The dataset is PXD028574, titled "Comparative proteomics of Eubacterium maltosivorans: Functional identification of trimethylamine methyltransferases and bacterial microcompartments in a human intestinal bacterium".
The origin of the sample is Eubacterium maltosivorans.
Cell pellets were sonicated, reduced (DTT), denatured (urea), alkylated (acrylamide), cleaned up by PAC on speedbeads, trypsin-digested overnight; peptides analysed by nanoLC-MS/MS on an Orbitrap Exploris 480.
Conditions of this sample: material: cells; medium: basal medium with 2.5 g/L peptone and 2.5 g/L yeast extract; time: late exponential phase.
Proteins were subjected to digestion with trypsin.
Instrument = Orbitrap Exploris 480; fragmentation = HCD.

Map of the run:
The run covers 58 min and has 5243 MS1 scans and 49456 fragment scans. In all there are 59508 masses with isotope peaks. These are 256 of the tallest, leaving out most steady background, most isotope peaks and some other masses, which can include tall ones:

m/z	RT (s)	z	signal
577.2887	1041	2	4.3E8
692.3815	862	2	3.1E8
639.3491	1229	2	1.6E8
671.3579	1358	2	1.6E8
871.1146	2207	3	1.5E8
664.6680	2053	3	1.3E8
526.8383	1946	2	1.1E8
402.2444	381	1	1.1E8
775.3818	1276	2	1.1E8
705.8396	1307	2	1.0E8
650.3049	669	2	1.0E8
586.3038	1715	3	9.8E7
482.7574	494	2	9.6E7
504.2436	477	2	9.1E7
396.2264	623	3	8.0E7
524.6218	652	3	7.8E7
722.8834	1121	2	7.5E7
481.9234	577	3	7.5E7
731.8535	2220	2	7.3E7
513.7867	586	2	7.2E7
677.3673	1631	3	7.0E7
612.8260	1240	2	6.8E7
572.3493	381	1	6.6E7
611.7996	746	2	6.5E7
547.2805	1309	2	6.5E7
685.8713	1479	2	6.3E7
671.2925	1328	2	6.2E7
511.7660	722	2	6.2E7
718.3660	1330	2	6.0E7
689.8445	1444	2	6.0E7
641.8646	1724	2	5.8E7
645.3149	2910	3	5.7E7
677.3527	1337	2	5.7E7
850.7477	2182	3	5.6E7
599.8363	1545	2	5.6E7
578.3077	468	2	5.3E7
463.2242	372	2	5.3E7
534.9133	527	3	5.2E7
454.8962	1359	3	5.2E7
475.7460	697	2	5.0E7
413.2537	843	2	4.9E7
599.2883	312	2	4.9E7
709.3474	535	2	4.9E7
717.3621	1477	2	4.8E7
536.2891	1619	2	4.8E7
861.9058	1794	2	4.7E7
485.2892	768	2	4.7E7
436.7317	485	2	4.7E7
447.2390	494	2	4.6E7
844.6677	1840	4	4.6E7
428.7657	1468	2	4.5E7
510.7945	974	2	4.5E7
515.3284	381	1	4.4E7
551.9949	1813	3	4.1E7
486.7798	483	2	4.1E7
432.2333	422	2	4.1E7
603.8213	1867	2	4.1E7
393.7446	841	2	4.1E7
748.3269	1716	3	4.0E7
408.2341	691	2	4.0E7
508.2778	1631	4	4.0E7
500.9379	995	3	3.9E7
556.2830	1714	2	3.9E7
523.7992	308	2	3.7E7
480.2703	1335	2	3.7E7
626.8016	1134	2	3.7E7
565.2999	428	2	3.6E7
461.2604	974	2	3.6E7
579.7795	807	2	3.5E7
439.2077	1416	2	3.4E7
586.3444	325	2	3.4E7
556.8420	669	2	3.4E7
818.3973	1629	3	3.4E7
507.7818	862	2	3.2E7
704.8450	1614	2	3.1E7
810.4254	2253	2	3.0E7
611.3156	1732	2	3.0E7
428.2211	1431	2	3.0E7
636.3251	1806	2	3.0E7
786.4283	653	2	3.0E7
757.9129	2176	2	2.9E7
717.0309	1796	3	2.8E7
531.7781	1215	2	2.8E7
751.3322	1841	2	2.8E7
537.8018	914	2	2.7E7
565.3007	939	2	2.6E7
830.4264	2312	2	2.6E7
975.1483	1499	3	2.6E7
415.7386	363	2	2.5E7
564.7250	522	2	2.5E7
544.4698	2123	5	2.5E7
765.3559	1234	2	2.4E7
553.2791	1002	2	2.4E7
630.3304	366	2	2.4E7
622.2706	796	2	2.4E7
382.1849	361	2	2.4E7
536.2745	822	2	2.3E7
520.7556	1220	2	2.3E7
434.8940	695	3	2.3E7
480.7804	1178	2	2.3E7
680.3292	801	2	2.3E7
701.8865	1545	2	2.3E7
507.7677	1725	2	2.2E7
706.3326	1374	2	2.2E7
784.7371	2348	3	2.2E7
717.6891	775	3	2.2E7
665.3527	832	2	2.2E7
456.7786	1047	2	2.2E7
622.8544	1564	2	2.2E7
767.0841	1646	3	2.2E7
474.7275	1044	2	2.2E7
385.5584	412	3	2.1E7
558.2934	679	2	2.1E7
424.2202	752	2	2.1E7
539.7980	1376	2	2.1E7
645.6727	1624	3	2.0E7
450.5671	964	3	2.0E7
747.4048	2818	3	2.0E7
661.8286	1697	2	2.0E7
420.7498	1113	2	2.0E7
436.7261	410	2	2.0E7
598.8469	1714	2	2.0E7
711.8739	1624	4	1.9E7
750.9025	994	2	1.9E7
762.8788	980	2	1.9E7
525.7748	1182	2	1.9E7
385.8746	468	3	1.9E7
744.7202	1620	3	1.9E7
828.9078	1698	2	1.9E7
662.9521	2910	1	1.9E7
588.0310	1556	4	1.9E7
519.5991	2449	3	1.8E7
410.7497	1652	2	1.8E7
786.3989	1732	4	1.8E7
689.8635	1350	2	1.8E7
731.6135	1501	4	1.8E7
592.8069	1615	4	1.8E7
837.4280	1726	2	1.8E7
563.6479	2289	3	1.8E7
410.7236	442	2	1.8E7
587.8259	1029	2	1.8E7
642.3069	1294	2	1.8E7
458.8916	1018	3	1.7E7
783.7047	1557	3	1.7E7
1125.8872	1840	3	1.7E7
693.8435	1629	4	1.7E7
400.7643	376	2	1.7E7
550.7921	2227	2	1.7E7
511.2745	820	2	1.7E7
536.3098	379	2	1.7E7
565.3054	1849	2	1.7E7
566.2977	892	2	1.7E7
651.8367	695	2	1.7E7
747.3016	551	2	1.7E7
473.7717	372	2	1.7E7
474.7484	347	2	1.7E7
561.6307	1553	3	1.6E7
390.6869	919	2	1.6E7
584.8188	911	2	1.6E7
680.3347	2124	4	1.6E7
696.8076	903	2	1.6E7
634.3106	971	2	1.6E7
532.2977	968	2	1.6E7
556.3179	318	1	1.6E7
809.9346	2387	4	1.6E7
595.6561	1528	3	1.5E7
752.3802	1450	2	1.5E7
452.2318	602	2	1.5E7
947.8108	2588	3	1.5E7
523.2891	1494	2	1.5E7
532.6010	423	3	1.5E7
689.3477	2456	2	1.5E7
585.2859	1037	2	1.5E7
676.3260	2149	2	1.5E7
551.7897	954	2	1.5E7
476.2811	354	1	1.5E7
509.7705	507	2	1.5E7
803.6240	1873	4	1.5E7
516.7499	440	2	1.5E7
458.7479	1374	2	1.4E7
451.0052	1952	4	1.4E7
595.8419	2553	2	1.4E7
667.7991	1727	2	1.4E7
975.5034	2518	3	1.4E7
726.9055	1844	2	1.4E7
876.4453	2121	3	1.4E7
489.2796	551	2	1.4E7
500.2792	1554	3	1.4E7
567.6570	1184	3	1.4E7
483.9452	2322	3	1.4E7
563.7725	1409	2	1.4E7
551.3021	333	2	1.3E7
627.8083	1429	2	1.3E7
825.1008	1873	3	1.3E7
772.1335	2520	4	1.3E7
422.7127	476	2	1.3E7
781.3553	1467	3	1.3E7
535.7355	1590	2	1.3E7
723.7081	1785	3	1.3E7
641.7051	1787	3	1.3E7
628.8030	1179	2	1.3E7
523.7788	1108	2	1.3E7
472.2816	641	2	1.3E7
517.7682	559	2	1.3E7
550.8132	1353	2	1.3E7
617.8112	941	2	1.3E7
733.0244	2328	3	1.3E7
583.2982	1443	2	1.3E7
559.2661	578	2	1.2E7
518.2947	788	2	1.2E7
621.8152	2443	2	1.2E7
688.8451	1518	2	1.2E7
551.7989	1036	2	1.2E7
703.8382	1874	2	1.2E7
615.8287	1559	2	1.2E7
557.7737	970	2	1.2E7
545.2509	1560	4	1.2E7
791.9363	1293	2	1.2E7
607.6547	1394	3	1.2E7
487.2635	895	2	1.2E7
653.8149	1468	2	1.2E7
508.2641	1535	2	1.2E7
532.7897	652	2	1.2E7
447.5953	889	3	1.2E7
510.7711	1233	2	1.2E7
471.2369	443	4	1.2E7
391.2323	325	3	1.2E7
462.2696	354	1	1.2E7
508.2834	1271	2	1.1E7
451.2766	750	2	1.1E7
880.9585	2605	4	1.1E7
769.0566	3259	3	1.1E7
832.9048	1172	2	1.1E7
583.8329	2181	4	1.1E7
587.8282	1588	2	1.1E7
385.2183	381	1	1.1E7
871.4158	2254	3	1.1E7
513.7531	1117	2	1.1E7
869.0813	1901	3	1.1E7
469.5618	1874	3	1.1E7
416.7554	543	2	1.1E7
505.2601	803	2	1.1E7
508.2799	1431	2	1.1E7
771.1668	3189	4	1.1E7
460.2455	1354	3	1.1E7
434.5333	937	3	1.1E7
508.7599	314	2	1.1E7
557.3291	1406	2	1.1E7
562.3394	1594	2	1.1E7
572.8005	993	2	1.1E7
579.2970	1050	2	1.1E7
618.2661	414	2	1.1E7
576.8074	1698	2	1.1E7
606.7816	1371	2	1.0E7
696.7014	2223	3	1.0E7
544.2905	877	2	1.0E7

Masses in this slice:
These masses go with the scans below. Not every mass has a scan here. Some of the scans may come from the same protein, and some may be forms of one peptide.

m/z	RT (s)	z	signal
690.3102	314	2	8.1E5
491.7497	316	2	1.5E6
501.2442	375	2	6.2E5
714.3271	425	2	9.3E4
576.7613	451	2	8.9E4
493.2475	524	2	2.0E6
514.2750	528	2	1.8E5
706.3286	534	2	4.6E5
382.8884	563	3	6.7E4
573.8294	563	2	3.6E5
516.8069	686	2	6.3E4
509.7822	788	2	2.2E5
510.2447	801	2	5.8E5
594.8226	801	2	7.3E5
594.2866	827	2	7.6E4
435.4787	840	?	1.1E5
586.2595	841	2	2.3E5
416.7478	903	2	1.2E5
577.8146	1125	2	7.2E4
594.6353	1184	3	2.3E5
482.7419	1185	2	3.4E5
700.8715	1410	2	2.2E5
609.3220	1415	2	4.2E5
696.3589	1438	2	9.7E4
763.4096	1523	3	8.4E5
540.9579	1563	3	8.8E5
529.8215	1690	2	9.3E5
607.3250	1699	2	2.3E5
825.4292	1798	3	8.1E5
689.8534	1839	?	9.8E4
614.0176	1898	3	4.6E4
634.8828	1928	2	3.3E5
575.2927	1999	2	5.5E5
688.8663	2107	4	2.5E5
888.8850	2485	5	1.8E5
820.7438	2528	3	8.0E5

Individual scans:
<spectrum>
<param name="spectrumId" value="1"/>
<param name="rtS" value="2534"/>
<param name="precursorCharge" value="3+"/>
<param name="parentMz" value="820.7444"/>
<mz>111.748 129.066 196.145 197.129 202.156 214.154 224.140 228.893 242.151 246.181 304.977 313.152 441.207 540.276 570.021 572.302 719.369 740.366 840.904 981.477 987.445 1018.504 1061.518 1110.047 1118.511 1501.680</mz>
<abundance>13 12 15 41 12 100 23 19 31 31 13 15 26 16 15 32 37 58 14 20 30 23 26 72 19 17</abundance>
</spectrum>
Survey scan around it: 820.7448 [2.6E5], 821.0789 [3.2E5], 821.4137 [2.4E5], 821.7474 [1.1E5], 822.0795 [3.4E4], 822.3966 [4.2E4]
Interpreted peaks: 129.066 internal GA; 214.154 a2; 224.140 b2-H2O; 242.151 b2; 246.181 y2; 313.152 internal PSGA; 441.207 internal PSGAQ; 540.276 internal PSGAQV; 572.302 y5; 719.369 y6; 740.366 y20+++; 981.477 y8; 1061.518 y19++; 1110.047 y20++; 1118.511 y9
Best hit: QLPSGAQVSFLVDHFDFPNDVK
Assignment confidence: 0.90

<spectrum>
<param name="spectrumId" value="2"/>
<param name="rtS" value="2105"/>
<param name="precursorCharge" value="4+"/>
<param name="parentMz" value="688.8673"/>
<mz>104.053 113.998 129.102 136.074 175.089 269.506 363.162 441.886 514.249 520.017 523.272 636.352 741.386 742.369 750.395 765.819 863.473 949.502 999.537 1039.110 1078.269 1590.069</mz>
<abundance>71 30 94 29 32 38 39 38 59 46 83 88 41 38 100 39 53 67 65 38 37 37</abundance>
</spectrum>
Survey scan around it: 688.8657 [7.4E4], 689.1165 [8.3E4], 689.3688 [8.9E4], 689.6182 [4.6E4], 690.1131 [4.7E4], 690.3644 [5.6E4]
Interpreted peaks: 104.053 imm(M); 129.102 y1-H2O; 136.074 imm(Y); 175.089 a2; 363.162 b7-NH3++; 514.249 b10++; 523.272 y5; 636.352 y6; 741.386 y14-H2O++; 742.369 b7; 750.395 y14++; 863.473 y16++; 949.502 y18++; 999.537 y9
Best hit: MAEKAPNIGDLLESGKVTYVISTSTK
Assignment confidence: 0.90

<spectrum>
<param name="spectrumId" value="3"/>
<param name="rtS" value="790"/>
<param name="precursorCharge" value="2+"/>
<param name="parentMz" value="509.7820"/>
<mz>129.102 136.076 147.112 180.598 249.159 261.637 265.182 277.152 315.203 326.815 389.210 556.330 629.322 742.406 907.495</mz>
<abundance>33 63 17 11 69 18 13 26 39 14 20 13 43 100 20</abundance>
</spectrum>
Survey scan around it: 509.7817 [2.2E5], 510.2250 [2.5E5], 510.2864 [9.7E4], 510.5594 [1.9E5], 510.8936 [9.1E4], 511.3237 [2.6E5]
Interpreted peaks: 129.102 y1-H2O; 136.076 imm(Y); 147.112 y1; 249.159 a2; 277.152 b2; 315.203 y3; 629.322 y6; 742.406 y7
Best hit: YIIGQEPAK
Assignment confidence: 0.99

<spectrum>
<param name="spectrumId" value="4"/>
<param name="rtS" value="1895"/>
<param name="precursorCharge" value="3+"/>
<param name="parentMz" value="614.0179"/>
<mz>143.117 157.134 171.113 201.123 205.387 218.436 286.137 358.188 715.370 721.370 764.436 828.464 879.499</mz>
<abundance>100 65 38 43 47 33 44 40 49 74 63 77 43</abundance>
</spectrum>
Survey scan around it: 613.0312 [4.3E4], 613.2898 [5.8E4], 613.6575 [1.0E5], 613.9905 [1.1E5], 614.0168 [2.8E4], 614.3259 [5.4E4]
Interpreted peaks: 157.134 a2; 358.188 y6++; 715.370 y6; 764.436 y13++; 828.464 y7
Best hit: AIQMLDLVKIPDAEKR
Assignment confidence: 0.60

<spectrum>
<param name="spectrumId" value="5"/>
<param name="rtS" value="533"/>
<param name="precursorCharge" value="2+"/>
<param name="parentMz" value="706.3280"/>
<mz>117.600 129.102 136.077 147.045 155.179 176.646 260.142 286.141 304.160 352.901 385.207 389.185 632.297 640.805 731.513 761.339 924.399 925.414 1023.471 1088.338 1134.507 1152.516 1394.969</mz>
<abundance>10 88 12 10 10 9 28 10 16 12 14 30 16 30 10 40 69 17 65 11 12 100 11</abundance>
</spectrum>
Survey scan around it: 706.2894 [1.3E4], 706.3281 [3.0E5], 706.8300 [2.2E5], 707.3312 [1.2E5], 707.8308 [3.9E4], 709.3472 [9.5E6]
Interpreted peaks: 136.077 imm(Y); 260.142 b2; 304.160 y2; 389.185 b3; 632.297 y5; 640.805 y10++; 761.339 y6; 924.399 y7; 1023.471 y8; 1134.507 y9-H2O; 1152.516 y9
Best hit: MKEVYEQAEER
Assignment confidence: 0.99

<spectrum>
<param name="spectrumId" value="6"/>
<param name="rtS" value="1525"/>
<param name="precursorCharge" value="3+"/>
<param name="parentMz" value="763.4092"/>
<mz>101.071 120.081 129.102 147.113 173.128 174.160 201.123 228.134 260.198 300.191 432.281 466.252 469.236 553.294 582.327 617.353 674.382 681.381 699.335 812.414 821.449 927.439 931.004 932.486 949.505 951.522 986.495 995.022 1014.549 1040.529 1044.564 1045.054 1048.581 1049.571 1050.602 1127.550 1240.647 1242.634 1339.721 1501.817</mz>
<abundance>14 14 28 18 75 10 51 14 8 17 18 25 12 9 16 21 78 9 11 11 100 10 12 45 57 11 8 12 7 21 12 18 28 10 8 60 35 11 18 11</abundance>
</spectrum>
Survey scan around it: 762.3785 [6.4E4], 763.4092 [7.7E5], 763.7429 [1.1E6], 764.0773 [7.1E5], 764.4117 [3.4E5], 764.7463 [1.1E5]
Interpreted peaks: 101.071 imm(Q); 120.081 imm(F); 129.102 y1-H2O; 147.113 y1; 173.128 a2; 201.123 b2; 228.134 internal VQ; 260.198 y2; 300.191 b3; 432.281 y4; 466.252 y9-H2O++; 553.294 internal PDGAIV; 617.353 y6; 674.382 y7; 821.449 y8; 932.486 y9-NH3; 949.505 y9; 986.495 y19-NH3++; 995.022 y19++; 1044.564 y20++; 1048.581 y10; 1127.550 b11; 1240.647 b12; 1339.721 b13; 1501.817 y15
Best hit: SIVETEKPDGAIVQFGGQTAIK
Assignment confidence: 0.99

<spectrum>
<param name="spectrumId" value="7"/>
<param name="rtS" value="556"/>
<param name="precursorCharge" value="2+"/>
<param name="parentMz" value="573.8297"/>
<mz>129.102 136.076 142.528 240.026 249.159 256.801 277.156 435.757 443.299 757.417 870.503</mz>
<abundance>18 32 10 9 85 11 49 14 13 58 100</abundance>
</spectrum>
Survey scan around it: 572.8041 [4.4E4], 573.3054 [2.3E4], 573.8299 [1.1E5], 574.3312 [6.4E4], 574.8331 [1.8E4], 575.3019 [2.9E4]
Compared with scan 3, the neutral mass is about 128.10 Da heavier. The peaks in common include that scan's b2. Moved by the same mass: that scan's y3 to 443.299 (y4 here), y6 to 757.417 (y7 here), y7 to 870.503 (y8 here).
Interpreted peaks: 129.102 y1-H2O; 136.076 imm(Y); 249.159 a2; 277.156 b2; 435.757 y8++; 443.299 y4; 757.417 y7; 870.503 y8
Best hit: YIIGQEPAKK
Assignment confidence: 0.90

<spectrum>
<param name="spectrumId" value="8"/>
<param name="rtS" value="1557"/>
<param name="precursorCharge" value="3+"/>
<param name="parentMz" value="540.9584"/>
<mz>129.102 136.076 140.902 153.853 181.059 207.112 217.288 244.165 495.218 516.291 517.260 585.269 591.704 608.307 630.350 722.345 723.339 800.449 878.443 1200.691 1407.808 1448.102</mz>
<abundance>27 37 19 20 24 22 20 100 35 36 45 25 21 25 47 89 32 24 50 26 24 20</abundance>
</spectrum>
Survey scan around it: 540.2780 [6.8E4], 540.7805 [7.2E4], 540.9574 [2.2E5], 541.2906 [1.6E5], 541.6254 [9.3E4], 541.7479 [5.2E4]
Interpreted peaks: 129.102 y1-H2O; 244.165 y2; 495.218 b4; 517.260 y5; 608.307 b5; 630.350 y6; 722.345 b6; 800.449 y8; 878.443 b8
Best hit: HLDEINVGILGTDPK
Assignment confidence: 0.99

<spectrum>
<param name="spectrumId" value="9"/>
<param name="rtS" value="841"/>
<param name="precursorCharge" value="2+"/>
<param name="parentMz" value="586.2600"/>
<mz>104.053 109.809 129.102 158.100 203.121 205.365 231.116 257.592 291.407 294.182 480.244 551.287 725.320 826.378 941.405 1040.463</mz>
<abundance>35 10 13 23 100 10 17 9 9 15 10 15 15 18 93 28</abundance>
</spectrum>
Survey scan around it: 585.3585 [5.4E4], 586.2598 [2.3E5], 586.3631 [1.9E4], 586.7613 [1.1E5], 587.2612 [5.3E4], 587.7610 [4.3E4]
Interpreted peaks: 104.053 imm(M); 129.102 y1-H2O; 203.121 a2; 231.116 b2; 294.182 y2; 480.244 y4; 551.287 y5; 725.320 y6; 826.378 y7; 941.405 y8; 1040.463 y9
Best hit: MVDTC[+71.0371]AGEFK
Assignment confidence: 0.90

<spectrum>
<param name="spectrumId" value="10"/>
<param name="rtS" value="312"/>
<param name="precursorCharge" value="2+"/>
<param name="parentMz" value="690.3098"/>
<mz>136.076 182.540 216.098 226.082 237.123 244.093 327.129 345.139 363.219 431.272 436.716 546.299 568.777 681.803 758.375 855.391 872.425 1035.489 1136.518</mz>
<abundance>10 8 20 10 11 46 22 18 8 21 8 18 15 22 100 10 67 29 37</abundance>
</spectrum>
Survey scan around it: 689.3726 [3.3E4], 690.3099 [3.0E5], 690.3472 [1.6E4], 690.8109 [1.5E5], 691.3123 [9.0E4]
Interpreted peaks: 136.076 imm(Y); 216.098 a2; 226.082 b2-H2O; 244.093 b2; 327.129 b3-H2O; 345.139 b3; 431.272 y4; 436.716 y8++; 546.299 y5; 568.777 y10++; 681.803 precursor-NH3++; 758.375 y7; 855.391 y8-NH3; 872.425 y8; 1035.489 y9; 1136.518 y10
Best hit: NETYNPDDGAKR
Assignment confidence: 0.99

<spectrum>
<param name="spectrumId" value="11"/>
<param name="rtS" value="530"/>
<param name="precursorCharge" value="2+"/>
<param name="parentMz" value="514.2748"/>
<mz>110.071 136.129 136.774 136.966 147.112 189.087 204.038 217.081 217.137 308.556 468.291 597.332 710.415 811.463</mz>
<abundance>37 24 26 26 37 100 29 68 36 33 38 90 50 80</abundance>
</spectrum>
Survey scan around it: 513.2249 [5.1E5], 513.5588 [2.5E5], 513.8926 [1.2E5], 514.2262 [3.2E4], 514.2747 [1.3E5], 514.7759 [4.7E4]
Interpreted peaks: 110.071 imm(H); 147.112 y1; 189.087 a2; 217.081 b2; 468.291 y4; 597.332 y5; 710.415 y6; 811.463 y7
Best hit: SETLEAIHK
Assignment confidence: 0.99

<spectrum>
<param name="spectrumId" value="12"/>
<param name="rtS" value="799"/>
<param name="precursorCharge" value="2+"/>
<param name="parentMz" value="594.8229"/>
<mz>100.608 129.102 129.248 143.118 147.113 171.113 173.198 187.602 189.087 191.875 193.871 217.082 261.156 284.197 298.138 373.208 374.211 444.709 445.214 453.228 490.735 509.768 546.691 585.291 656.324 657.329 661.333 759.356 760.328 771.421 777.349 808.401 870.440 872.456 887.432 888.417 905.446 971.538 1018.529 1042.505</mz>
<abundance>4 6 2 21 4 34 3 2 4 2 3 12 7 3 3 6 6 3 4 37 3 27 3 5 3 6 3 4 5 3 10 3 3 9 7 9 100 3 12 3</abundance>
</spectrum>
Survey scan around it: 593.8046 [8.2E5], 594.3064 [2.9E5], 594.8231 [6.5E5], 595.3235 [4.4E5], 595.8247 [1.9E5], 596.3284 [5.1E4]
Interpreted peaks: 129.102 y1-H2O; 143.118 a2; 147.113 y1; 171.113 b2; 261.156 y2; 284.197 b3; 444.709 y7-NH3++; 453.228 y7++; 509.768 y8++; 661.333 y5; 808.401 y6; 887.432 y7-H2O; 888.417 y7-NH3; 905.446 y7; 1018.529 y8
Best hit: AVIPFRDENK
Assignment confidence: 0.99

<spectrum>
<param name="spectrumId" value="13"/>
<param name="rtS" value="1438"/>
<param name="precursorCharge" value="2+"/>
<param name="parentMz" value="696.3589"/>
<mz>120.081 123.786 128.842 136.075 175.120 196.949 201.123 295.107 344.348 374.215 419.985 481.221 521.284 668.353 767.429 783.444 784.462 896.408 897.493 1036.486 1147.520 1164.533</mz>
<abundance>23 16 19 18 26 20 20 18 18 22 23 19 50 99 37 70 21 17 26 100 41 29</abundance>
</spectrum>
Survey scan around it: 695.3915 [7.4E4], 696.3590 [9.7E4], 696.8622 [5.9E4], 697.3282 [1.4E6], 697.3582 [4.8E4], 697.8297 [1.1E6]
Interpreted peaks: 120.081 imm(F); 175.120 y1; 201.123 b2; 783.444 y7; 897.493 y8
Best hit: SIFM[+15.9949]NPNIVNAR
Assignment confidence: 0.90

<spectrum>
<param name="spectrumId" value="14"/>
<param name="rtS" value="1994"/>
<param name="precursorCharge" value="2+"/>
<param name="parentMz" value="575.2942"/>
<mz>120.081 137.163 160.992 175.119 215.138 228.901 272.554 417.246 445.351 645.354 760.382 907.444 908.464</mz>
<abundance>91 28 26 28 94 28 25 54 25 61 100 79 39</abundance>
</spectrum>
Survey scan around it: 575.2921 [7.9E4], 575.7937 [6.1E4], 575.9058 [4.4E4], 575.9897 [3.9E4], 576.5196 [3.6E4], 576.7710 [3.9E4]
Interpreted peaks: 120.081 imm(F); 175.119 y1; 215.138 a2; 417.246 y3; 645.354 y5; 760.382 y6; 907.444 y7
Best hit: ELFDDLLER
Assignment confidence: 0.99

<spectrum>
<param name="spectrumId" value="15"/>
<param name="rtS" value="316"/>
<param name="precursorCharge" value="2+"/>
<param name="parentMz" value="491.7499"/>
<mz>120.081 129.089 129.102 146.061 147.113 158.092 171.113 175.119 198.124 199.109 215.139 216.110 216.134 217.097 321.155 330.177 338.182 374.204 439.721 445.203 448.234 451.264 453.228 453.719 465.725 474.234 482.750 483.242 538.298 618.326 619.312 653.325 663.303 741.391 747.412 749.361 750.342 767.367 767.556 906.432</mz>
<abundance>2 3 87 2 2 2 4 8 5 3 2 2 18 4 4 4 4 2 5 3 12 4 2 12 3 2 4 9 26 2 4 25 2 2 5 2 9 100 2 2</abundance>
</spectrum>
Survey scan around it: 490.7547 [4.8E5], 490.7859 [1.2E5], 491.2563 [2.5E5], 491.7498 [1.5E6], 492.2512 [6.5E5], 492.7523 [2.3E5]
Interpreted peaks: 158.092 y1-NH3; 175.119 y1; 198.124 b2-H2O; 199.109 b2-NH3; 216.134 b2; 321.155 y2-NH3; 330.177 b3; 338.182 y2; 439.721 y7-NH3++; 445.203 b4; 448.234 y7++; 451.264 y3; 482.750 precursor-H2O++; 483.242 precursor-NH3++; 538.298 y4; 653.325 y5; 749.361 y6-H2O; 750.342 y6-NH3; 767.367 y6
Best hit: SKNDSLYR
Assignment confidence: 0.99

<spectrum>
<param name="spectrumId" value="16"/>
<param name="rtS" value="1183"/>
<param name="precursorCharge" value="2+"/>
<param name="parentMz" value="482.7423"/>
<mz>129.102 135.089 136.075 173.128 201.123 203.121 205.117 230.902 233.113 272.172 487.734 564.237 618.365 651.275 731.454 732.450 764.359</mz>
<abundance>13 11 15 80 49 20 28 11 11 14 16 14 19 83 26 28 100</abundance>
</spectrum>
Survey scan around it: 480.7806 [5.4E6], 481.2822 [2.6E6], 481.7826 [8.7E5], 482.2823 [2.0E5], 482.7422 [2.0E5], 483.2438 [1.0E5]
Interpreted peaks: 173.128 a2; 201.123 b2; 564.237 y4; 651.275 y5; 764.359 y6
Best hit: SLLSEEMR
Assignment confidence: 0.90

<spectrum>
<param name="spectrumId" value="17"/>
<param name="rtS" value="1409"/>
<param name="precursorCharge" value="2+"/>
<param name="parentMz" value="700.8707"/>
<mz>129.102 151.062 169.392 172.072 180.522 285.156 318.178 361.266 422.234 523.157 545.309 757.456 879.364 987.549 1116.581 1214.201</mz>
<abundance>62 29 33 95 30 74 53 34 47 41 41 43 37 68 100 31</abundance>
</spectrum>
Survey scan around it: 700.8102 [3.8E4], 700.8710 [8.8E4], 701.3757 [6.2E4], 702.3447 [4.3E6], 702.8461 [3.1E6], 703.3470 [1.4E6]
Interpreted peaks: 129.102 y1-H2O; 172.072 b2; 285.156 b3; 318.178 y3; 545.309 y5; 757.456 y7; 987.549 y9; 1116.581 y10
Best hit: NGIETELVQVGNK
Assignment confidence: 0.99

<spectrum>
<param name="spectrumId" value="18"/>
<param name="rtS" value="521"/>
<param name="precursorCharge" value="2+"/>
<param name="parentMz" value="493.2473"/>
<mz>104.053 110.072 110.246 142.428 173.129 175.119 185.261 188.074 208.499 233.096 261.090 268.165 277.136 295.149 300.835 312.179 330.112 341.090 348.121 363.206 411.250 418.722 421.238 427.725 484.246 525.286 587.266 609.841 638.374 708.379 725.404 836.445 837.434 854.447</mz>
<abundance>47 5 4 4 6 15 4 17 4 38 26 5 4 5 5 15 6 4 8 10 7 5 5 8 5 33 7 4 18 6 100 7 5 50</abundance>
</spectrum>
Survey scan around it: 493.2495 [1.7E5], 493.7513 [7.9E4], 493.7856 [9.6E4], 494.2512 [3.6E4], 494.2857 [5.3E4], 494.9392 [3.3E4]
Interpreted peaks: 104.053 imm(M); 110.072 imm(H); 175.119 y1; 233.096 a2; 261.090 b2; 295.149 y2-NH3; 312.179 y2; 330.112 b3-H2O; 348.121 b3; 363.206 y6++; 411.250 y3; 418.722 y7-H2O++; 427.725 y7++; 484.246 precursor-H2O++; 525.286 y4; 638.374 y5; 708.379 y6-NH3; 725.404 y6; 836.445 y7-H2O; 837.434 y7-NH3; 854.447 y7
Best hit: MESLNVHR
Assignment confidence: 0.99

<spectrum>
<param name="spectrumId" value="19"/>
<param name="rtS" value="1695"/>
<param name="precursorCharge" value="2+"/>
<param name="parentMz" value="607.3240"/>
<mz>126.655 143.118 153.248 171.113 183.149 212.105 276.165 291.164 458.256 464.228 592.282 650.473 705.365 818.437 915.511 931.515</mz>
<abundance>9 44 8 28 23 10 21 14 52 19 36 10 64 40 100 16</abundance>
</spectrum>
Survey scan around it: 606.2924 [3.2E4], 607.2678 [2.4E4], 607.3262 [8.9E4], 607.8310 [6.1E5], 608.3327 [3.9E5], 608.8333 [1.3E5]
Interpreted peaks: 291.164 y3; 818.437 y8; 931.515 y9
Best hit: APNIGDLLESGK
Assignment confidence: 0.90

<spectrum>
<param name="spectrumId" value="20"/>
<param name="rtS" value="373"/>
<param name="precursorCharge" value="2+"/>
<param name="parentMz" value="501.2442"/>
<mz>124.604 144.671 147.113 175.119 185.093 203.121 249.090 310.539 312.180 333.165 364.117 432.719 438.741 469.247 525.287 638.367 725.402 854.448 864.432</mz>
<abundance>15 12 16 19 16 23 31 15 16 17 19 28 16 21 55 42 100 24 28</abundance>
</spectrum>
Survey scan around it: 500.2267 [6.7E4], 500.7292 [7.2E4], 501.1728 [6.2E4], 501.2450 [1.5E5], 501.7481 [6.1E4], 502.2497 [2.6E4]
Relative to scan 18, this peptide measures about 15.99 Da heavier. Recurring here: that scan's y1, y2, y4, y5, y6 and y7. Moved by the same mass: scan 18's b3 to 364.117.
Interpreted peaks: 175.119 y1; 249.090 a2; 312.180 y2; 364.117 b3; 469.247 precursor-CH4SO++; 525.287 y4; 638.367 y5; 725.402 y6; 854.448 y7
Best hit: M[+15.9949]ESLNVHR
Assignment confidence: 0.99

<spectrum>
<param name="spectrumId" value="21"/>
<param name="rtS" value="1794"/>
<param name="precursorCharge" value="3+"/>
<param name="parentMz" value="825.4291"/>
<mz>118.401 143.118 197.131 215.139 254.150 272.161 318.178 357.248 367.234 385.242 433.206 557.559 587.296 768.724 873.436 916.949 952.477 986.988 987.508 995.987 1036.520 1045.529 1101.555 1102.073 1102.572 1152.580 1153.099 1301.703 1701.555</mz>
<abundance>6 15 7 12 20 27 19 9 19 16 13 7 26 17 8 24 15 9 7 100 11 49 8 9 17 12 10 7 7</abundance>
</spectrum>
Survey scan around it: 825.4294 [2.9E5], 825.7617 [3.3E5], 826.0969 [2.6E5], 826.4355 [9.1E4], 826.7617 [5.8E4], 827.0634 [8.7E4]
Interpreted peaks: 143.118 a2; 254.150 b3-H2O; 272.161 b3; 318.178 y4; 357.248 a4; 367.234 b4-H2O; 385.242 b4; 986.988 y19-NH3++; 1036.520 y20-NH3++; 1101.555 y21++; 1301.703 b13
Best hit: GITLVSASTLDKDLRDQVENGGGK as its M+1 isotope
Assignment confidence: 0.35

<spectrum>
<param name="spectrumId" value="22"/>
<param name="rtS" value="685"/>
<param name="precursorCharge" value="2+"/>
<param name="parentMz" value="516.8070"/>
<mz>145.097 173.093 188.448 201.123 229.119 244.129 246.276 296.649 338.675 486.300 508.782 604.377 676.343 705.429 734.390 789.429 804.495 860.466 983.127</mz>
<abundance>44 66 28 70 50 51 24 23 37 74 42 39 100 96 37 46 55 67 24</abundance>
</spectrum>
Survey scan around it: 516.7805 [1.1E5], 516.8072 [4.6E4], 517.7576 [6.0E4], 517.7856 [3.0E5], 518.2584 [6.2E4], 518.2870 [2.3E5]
Interpreted peaks: 201.123 a2; 229.119 b2; 486.300 y4-NH3; 604.377 y5; 705.429 y6; 804.495 y7
Best hit: DLVTTSIRK
Assignment confidence: 0.85

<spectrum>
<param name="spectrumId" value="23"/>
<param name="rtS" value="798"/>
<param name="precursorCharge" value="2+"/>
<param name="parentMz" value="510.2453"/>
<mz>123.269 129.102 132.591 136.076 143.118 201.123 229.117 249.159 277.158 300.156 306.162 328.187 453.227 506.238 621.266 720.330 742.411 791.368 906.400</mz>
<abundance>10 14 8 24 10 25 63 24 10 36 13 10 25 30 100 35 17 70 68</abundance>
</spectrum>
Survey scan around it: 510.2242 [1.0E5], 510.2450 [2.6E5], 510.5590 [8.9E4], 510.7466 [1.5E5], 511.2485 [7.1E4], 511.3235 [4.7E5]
Interpreted peaks: 201.123 a2; 229.117 b2; 300.156 b3; 306.162 y2; 506.238 y4; 621.266 y5; 720.330 y6; 791.368 y7; 906.400 y8
Best hit: IDAVDAEMR
Assignment confidence: 0.99

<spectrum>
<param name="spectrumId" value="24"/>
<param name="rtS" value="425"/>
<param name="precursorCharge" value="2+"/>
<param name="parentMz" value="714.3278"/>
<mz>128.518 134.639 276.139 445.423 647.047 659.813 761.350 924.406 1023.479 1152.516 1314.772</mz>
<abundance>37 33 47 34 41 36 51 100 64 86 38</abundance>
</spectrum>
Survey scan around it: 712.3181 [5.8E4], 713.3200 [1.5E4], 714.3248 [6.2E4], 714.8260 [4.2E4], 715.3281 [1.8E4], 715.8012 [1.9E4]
Compared with scan 5, the neutral mass is about 16.00 Da heavier. The peaks in common include that scan's y6, y8 and y9. Shifted by that mass: that scan's b2 to 276.139.
Interpreted peaks: 276.139 b2; 761.350 y6; 924.406 b7; 1023.479 y8; 1152.516 y9
Best hit: M[+15.9949]KEVYEQAEER
Assignment confidence: 0.90

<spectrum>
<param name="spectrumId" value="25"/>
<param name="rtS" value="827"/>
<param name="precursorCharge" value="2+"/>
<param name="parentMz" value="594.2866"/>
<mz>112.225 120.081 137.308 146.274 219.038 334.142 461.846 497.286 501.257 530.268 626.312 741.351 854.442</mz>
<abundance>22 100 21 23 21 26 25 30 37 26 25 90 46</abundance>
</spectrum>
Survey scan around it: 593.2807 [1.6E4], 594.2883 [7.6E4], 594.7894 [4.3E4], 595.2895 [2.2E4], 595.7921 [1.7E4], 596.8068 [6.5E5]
Interpreted peaks: 120.081 imm(F); 334.142 b3; 497.286 y4; 501.257 y8++; 741.351 y6; 854.442 y7
Best hit: EGFLDEHNVK
Assignment confidence: 0.90

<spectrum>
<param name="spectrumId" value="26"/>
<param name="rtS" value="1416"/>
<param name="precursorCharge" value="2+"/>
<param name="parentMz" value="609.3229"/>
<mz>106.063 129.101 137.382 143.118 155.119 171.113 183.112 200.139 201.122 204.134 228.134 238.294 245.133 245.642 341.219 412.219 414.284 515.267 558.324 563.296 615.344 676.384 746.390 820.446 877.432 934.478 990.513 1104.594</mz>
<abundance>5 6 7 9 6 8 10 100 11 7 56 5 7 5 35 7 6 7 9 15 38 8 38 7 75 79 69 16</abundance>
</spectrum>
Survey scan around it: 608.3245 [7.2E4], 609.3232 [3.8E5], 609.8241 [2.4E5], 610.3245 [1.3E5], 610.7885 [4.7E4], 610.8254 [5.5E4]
Interpreted peaks: 129.101 y1-H2O; 200.139 a2; 204.134 y2; 228.134 b2; 245.133 internal IM; 341.219 b3; 412.219 internal PTGVG; 558.324 y6; 615.344 y7; 746.390 y8; 877.432 y9; 990.513 y10
Best hit: NIIMMGPTGVGK
Assignment confidence: 0.99

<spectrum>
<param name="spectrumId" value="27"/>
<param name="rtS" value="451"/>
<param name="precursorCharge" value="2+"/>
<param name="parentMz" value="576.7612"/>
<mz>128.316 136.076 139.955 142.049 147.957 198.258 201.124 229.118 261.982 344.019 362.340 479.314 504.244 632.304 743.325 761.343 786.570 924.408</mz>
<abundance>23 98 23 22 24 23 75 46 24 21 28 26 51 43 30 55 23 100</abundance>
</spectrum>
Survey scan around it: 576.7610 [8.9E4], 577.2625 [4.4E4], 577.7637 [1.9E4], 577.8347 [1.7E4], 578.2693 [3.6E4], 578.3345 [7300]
Relative to scan 5, the neutral mass is about 259.13 Da lighter. Shared peaks include scan 5's y5, y6 and y7.
Interpreted peaks: 136.076 imm(Y); 201.124 a2; 229.118 b2; 504.244 y4; 632.304 y5; 743.325 y6-H2O; 761.343 y6; 924.408 y7
Best hit: EVYEQAEER
Assignment confidence: 0.99

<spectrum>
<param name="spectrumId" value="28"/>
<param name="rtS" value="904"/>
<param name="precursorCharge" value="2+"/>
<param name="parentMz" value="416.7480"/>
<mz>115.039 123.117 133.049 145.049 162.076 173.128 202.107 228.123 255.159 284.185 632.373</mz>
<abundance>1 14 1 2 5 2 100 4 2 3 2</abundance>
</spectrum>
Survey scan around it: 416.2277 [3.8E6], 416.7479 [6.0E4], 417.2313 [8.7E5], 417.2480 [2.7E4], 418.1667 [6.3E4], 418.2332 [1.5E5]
Interpreted peaks: 173.128 a2; 632.373 y5
Best hit: SITVREK
Assignment confidence: 0.60

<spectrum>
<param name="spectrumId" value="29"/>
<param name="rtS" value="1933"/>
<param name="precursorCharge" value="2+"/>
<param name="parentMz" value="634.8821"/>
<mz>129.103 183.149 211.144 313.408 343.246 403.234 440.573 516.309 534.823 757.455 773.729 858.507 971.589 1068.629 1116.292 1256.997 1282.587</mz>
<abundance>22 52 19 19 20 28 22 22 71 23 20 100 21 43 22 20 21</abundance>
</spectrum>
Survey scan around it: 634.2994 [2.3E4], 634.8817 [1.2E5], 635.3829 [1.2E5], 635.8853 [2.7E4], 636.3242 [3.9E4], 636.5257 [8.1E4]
Interpreted peaks: 183.149 internal PI-CO; 211.144 internal PI; 403.234 y3; 516.309 y4; 534.823 y9++; 757.455 y6; 858.507 y7; 971.589 y8; 1068.629 y9
Best hit: LSPITQILVER
Assignment confidence: 0.99

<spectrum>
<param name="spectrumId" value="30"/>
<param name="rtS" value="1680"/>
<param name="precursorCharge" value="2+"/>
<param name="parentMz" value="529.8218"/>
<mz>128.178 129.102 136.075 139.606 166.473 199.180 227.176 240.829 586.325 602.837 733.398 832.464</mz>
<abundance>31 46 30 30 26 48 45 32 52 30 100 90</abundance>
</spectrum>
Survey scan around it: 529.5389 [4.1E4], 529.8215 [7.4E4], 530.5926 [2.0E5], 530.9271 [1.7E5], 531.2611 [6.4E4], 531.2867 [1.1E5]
Interpreted peaks: 199.180 a2; 227.176 b2; 586.325 y6; 733.398 y7; 832.464 y8
Best hit: ILVFGSGPIR
Assignment confidence: 0.90

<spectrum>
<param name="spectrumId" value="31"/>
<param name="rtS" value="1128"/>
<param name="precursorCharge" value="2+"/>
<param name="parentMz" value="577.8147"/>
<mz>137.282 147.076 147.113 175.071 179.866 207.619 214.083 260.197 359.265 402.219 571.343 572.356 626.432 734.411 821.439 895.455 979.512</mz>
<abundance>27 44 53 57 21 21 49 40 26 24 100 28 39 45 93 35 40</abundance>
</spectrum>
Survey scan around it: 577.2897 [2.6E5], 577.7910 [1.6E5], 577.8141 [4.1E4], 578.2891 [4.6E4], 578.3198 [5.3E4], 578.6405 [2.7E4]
Interpreted peaks: no ion series assigned
Best hit: none found
Seems to contain ions of: SSGTSYPDVLK, 2+, precursor 577.29. Ions: 147.113 y1; 175.071 b2; 260.197 y2; 359.265 y3; 571.343 y5; 734.411 y6; 821.439 y7; 979.512 y9

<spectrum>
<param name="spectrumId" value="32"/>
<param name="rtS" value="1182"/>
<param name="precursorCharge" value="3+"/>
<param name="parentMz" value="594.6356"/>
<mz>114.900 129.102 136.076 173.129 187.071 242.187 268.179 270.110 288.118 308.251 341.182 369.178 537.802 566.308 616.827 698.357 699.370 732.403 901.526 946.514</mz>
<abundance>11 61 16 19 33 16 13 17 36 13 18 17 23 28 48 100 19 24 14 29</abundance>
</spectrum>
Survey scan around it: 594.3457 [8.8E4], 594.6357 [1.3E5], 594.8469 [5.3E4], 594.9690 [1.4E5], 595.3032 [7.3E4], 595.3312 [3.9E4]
Interpreted peaks: 136.076 imm(Y); 187.071 b2; 270.110 b3-H2O; 288.118 b3; 369.178 b4-H2O; 566.308 y10++; 616.827 y11++; 698.357 y12++
Best hit: GETVYTTEEAVKVAER
Assignment confidence: 0.90

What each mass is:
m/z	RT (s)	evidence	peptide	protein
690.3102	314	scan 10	NETYNPDDGAKR	Phosphoenolpyruvate carboxykinase (A0A4V1GMD0)
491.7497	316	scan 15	SKNDSLYR	Phosphoenolpyruvate carboxykinase (A0A4V1GMD0)
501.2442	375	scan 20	M[+15.9949]ESLNVHR	Phosphoenolpyruvate carboxykinase (A0A4V1GMD0)
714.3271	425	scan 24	M[+15.9949]KEVYEQAEER	ATP-dependent protease ATPase subunit HslU (A0A2A5TG64)
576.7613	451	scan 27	EVYEQAEER	ATP-dependent protease ATPase subunit HslU (A0A2A5TG64)
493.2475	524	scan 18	MESLNVHR	Phosphoenolpyruvate carboxykinase (A0A4V1GMD0)
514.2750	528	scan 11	SETLEAIHK	Phosphoenolpyruvate carboxykinase (A0A4V1GMD0)
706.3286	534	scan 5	MKEVYEQAEER	ATP-dependent protease ATPase subunit HslU (A0A2A5TG64)
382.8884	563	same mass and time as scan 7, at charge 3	YIIGQEPAKK	ATP-dependent protease ATPase subunit HslU (A0A2A5TG64)
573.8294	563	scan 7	YIIGQEPAKK	ATP-dependent protease ATPase subunit HslU (A0A2A5TG64)
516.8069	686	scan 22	DLVTTSIRK	ATP-dependent protease ATPase subunit HslU (A0A2A5TG64)
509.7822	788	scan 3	YIIGQEPAK	ATP-dependent protease ATPase subunit HslU (A0A2A5TG64)
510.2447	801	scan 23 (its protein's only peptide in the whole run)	IDAVDAEMR	Chorismate mutase (A0A4P9CD71) (rests on one peptide)
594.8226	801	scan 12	AVIPFRDENK	Phosphoenolpyruvate carboxykinase (A0A4V1GMD0)
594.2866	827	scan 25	EGFLDEHNVK	carB
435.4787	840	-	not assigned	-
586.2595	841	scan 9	MVDTC[+71.0371]AGEFK	carB
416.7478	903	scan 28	SITVREK (uncertain)	CoA-disulfide reductase (A0A4V1GMI2), if the peptide is right
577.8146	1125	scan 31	not assigned	-
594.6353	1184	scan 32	GETVYTTEEAVKVAER	carB
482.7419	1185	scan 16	SLLSEEMR	ATP-dependent protease ATPase subunit HslU (A0A2A5TG64)
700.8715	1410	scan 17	NGIETELVQVGNK	Flavodoxin family protein (A0A4P9C6P8)
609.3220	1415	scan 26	NIIMMGPTGVGK	ATP-dependent protease ATPase subunit HslU (A0A2A5TG64)
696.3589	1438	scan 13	SIFM[+15.9949]NPNIVNAR	Phosphoenolpyruvate carboxykinase (A0A4V1GMD0)
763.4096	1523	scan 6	SIVETEKPDGAIVQFGGQTAIK	carB
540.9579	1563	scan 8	HLDEINVGILGTDPK	carB
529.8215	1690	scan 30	ILVFGSGPIR	carB
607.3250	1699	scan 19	APNIGDLLESGK	carB
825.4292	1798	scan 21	GITLVSASTLDKDLRDQVENGGGK as its M+1 isotope (only a guess)	rplR, if the peptide is right
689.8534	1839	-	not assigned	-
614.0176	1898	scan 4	AIQMLDLVKIPDAEKR (uncertain)	ABC transporter ATP-binding protein (A0A4P9C720), if the peptide is right
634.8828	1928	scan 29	LSPITQILVER	carB
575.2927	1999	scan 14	ELFDDLLER	carB
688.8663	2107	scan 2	MAEKAPNIGDLLESGKVTYVISTSTK	carB
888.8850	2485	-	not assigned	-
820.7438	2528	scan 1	QLPSGAQVSFLVDHFDFPNDVK	Phosphoenolpyruvate carboxykinase (A0A4V1GMD0)

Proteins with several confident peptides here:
- Scans 1, 10, 11, 12, 13, 15, 18 and 20: 7 peptides of Phosphoenolpyruvate carboxykinase (CPZ25_016515, A0A4V1GMD0). These scans cover residues 1-8, 51-60, 122-133, 171-200, 382-390 and 445-456 of its 589 residues.
- Scans 2, 6, 8, 9, 14, 19, 25, 29, 30 and 32: 10 peptides of Carbamoyl phosphate synthase large chain (carB, A0A4V1GM06). These scans cover residues 105-114, 198-208, 518-527, 557-566, 623-644, 648-662, 671-679, 687-702 and 990-1015 of its 1068 residues.
- Scans 3, 5, 7, 16, 22, 24, 26 and 27: 7 peptides of ATP-dependent protease ATPase subunit HslU (CPZ25_004790, A0A2A5TG64). These scans cover residues 18-27, 40-47, 54-65, 104-112 and 118-128 of its 473 residues.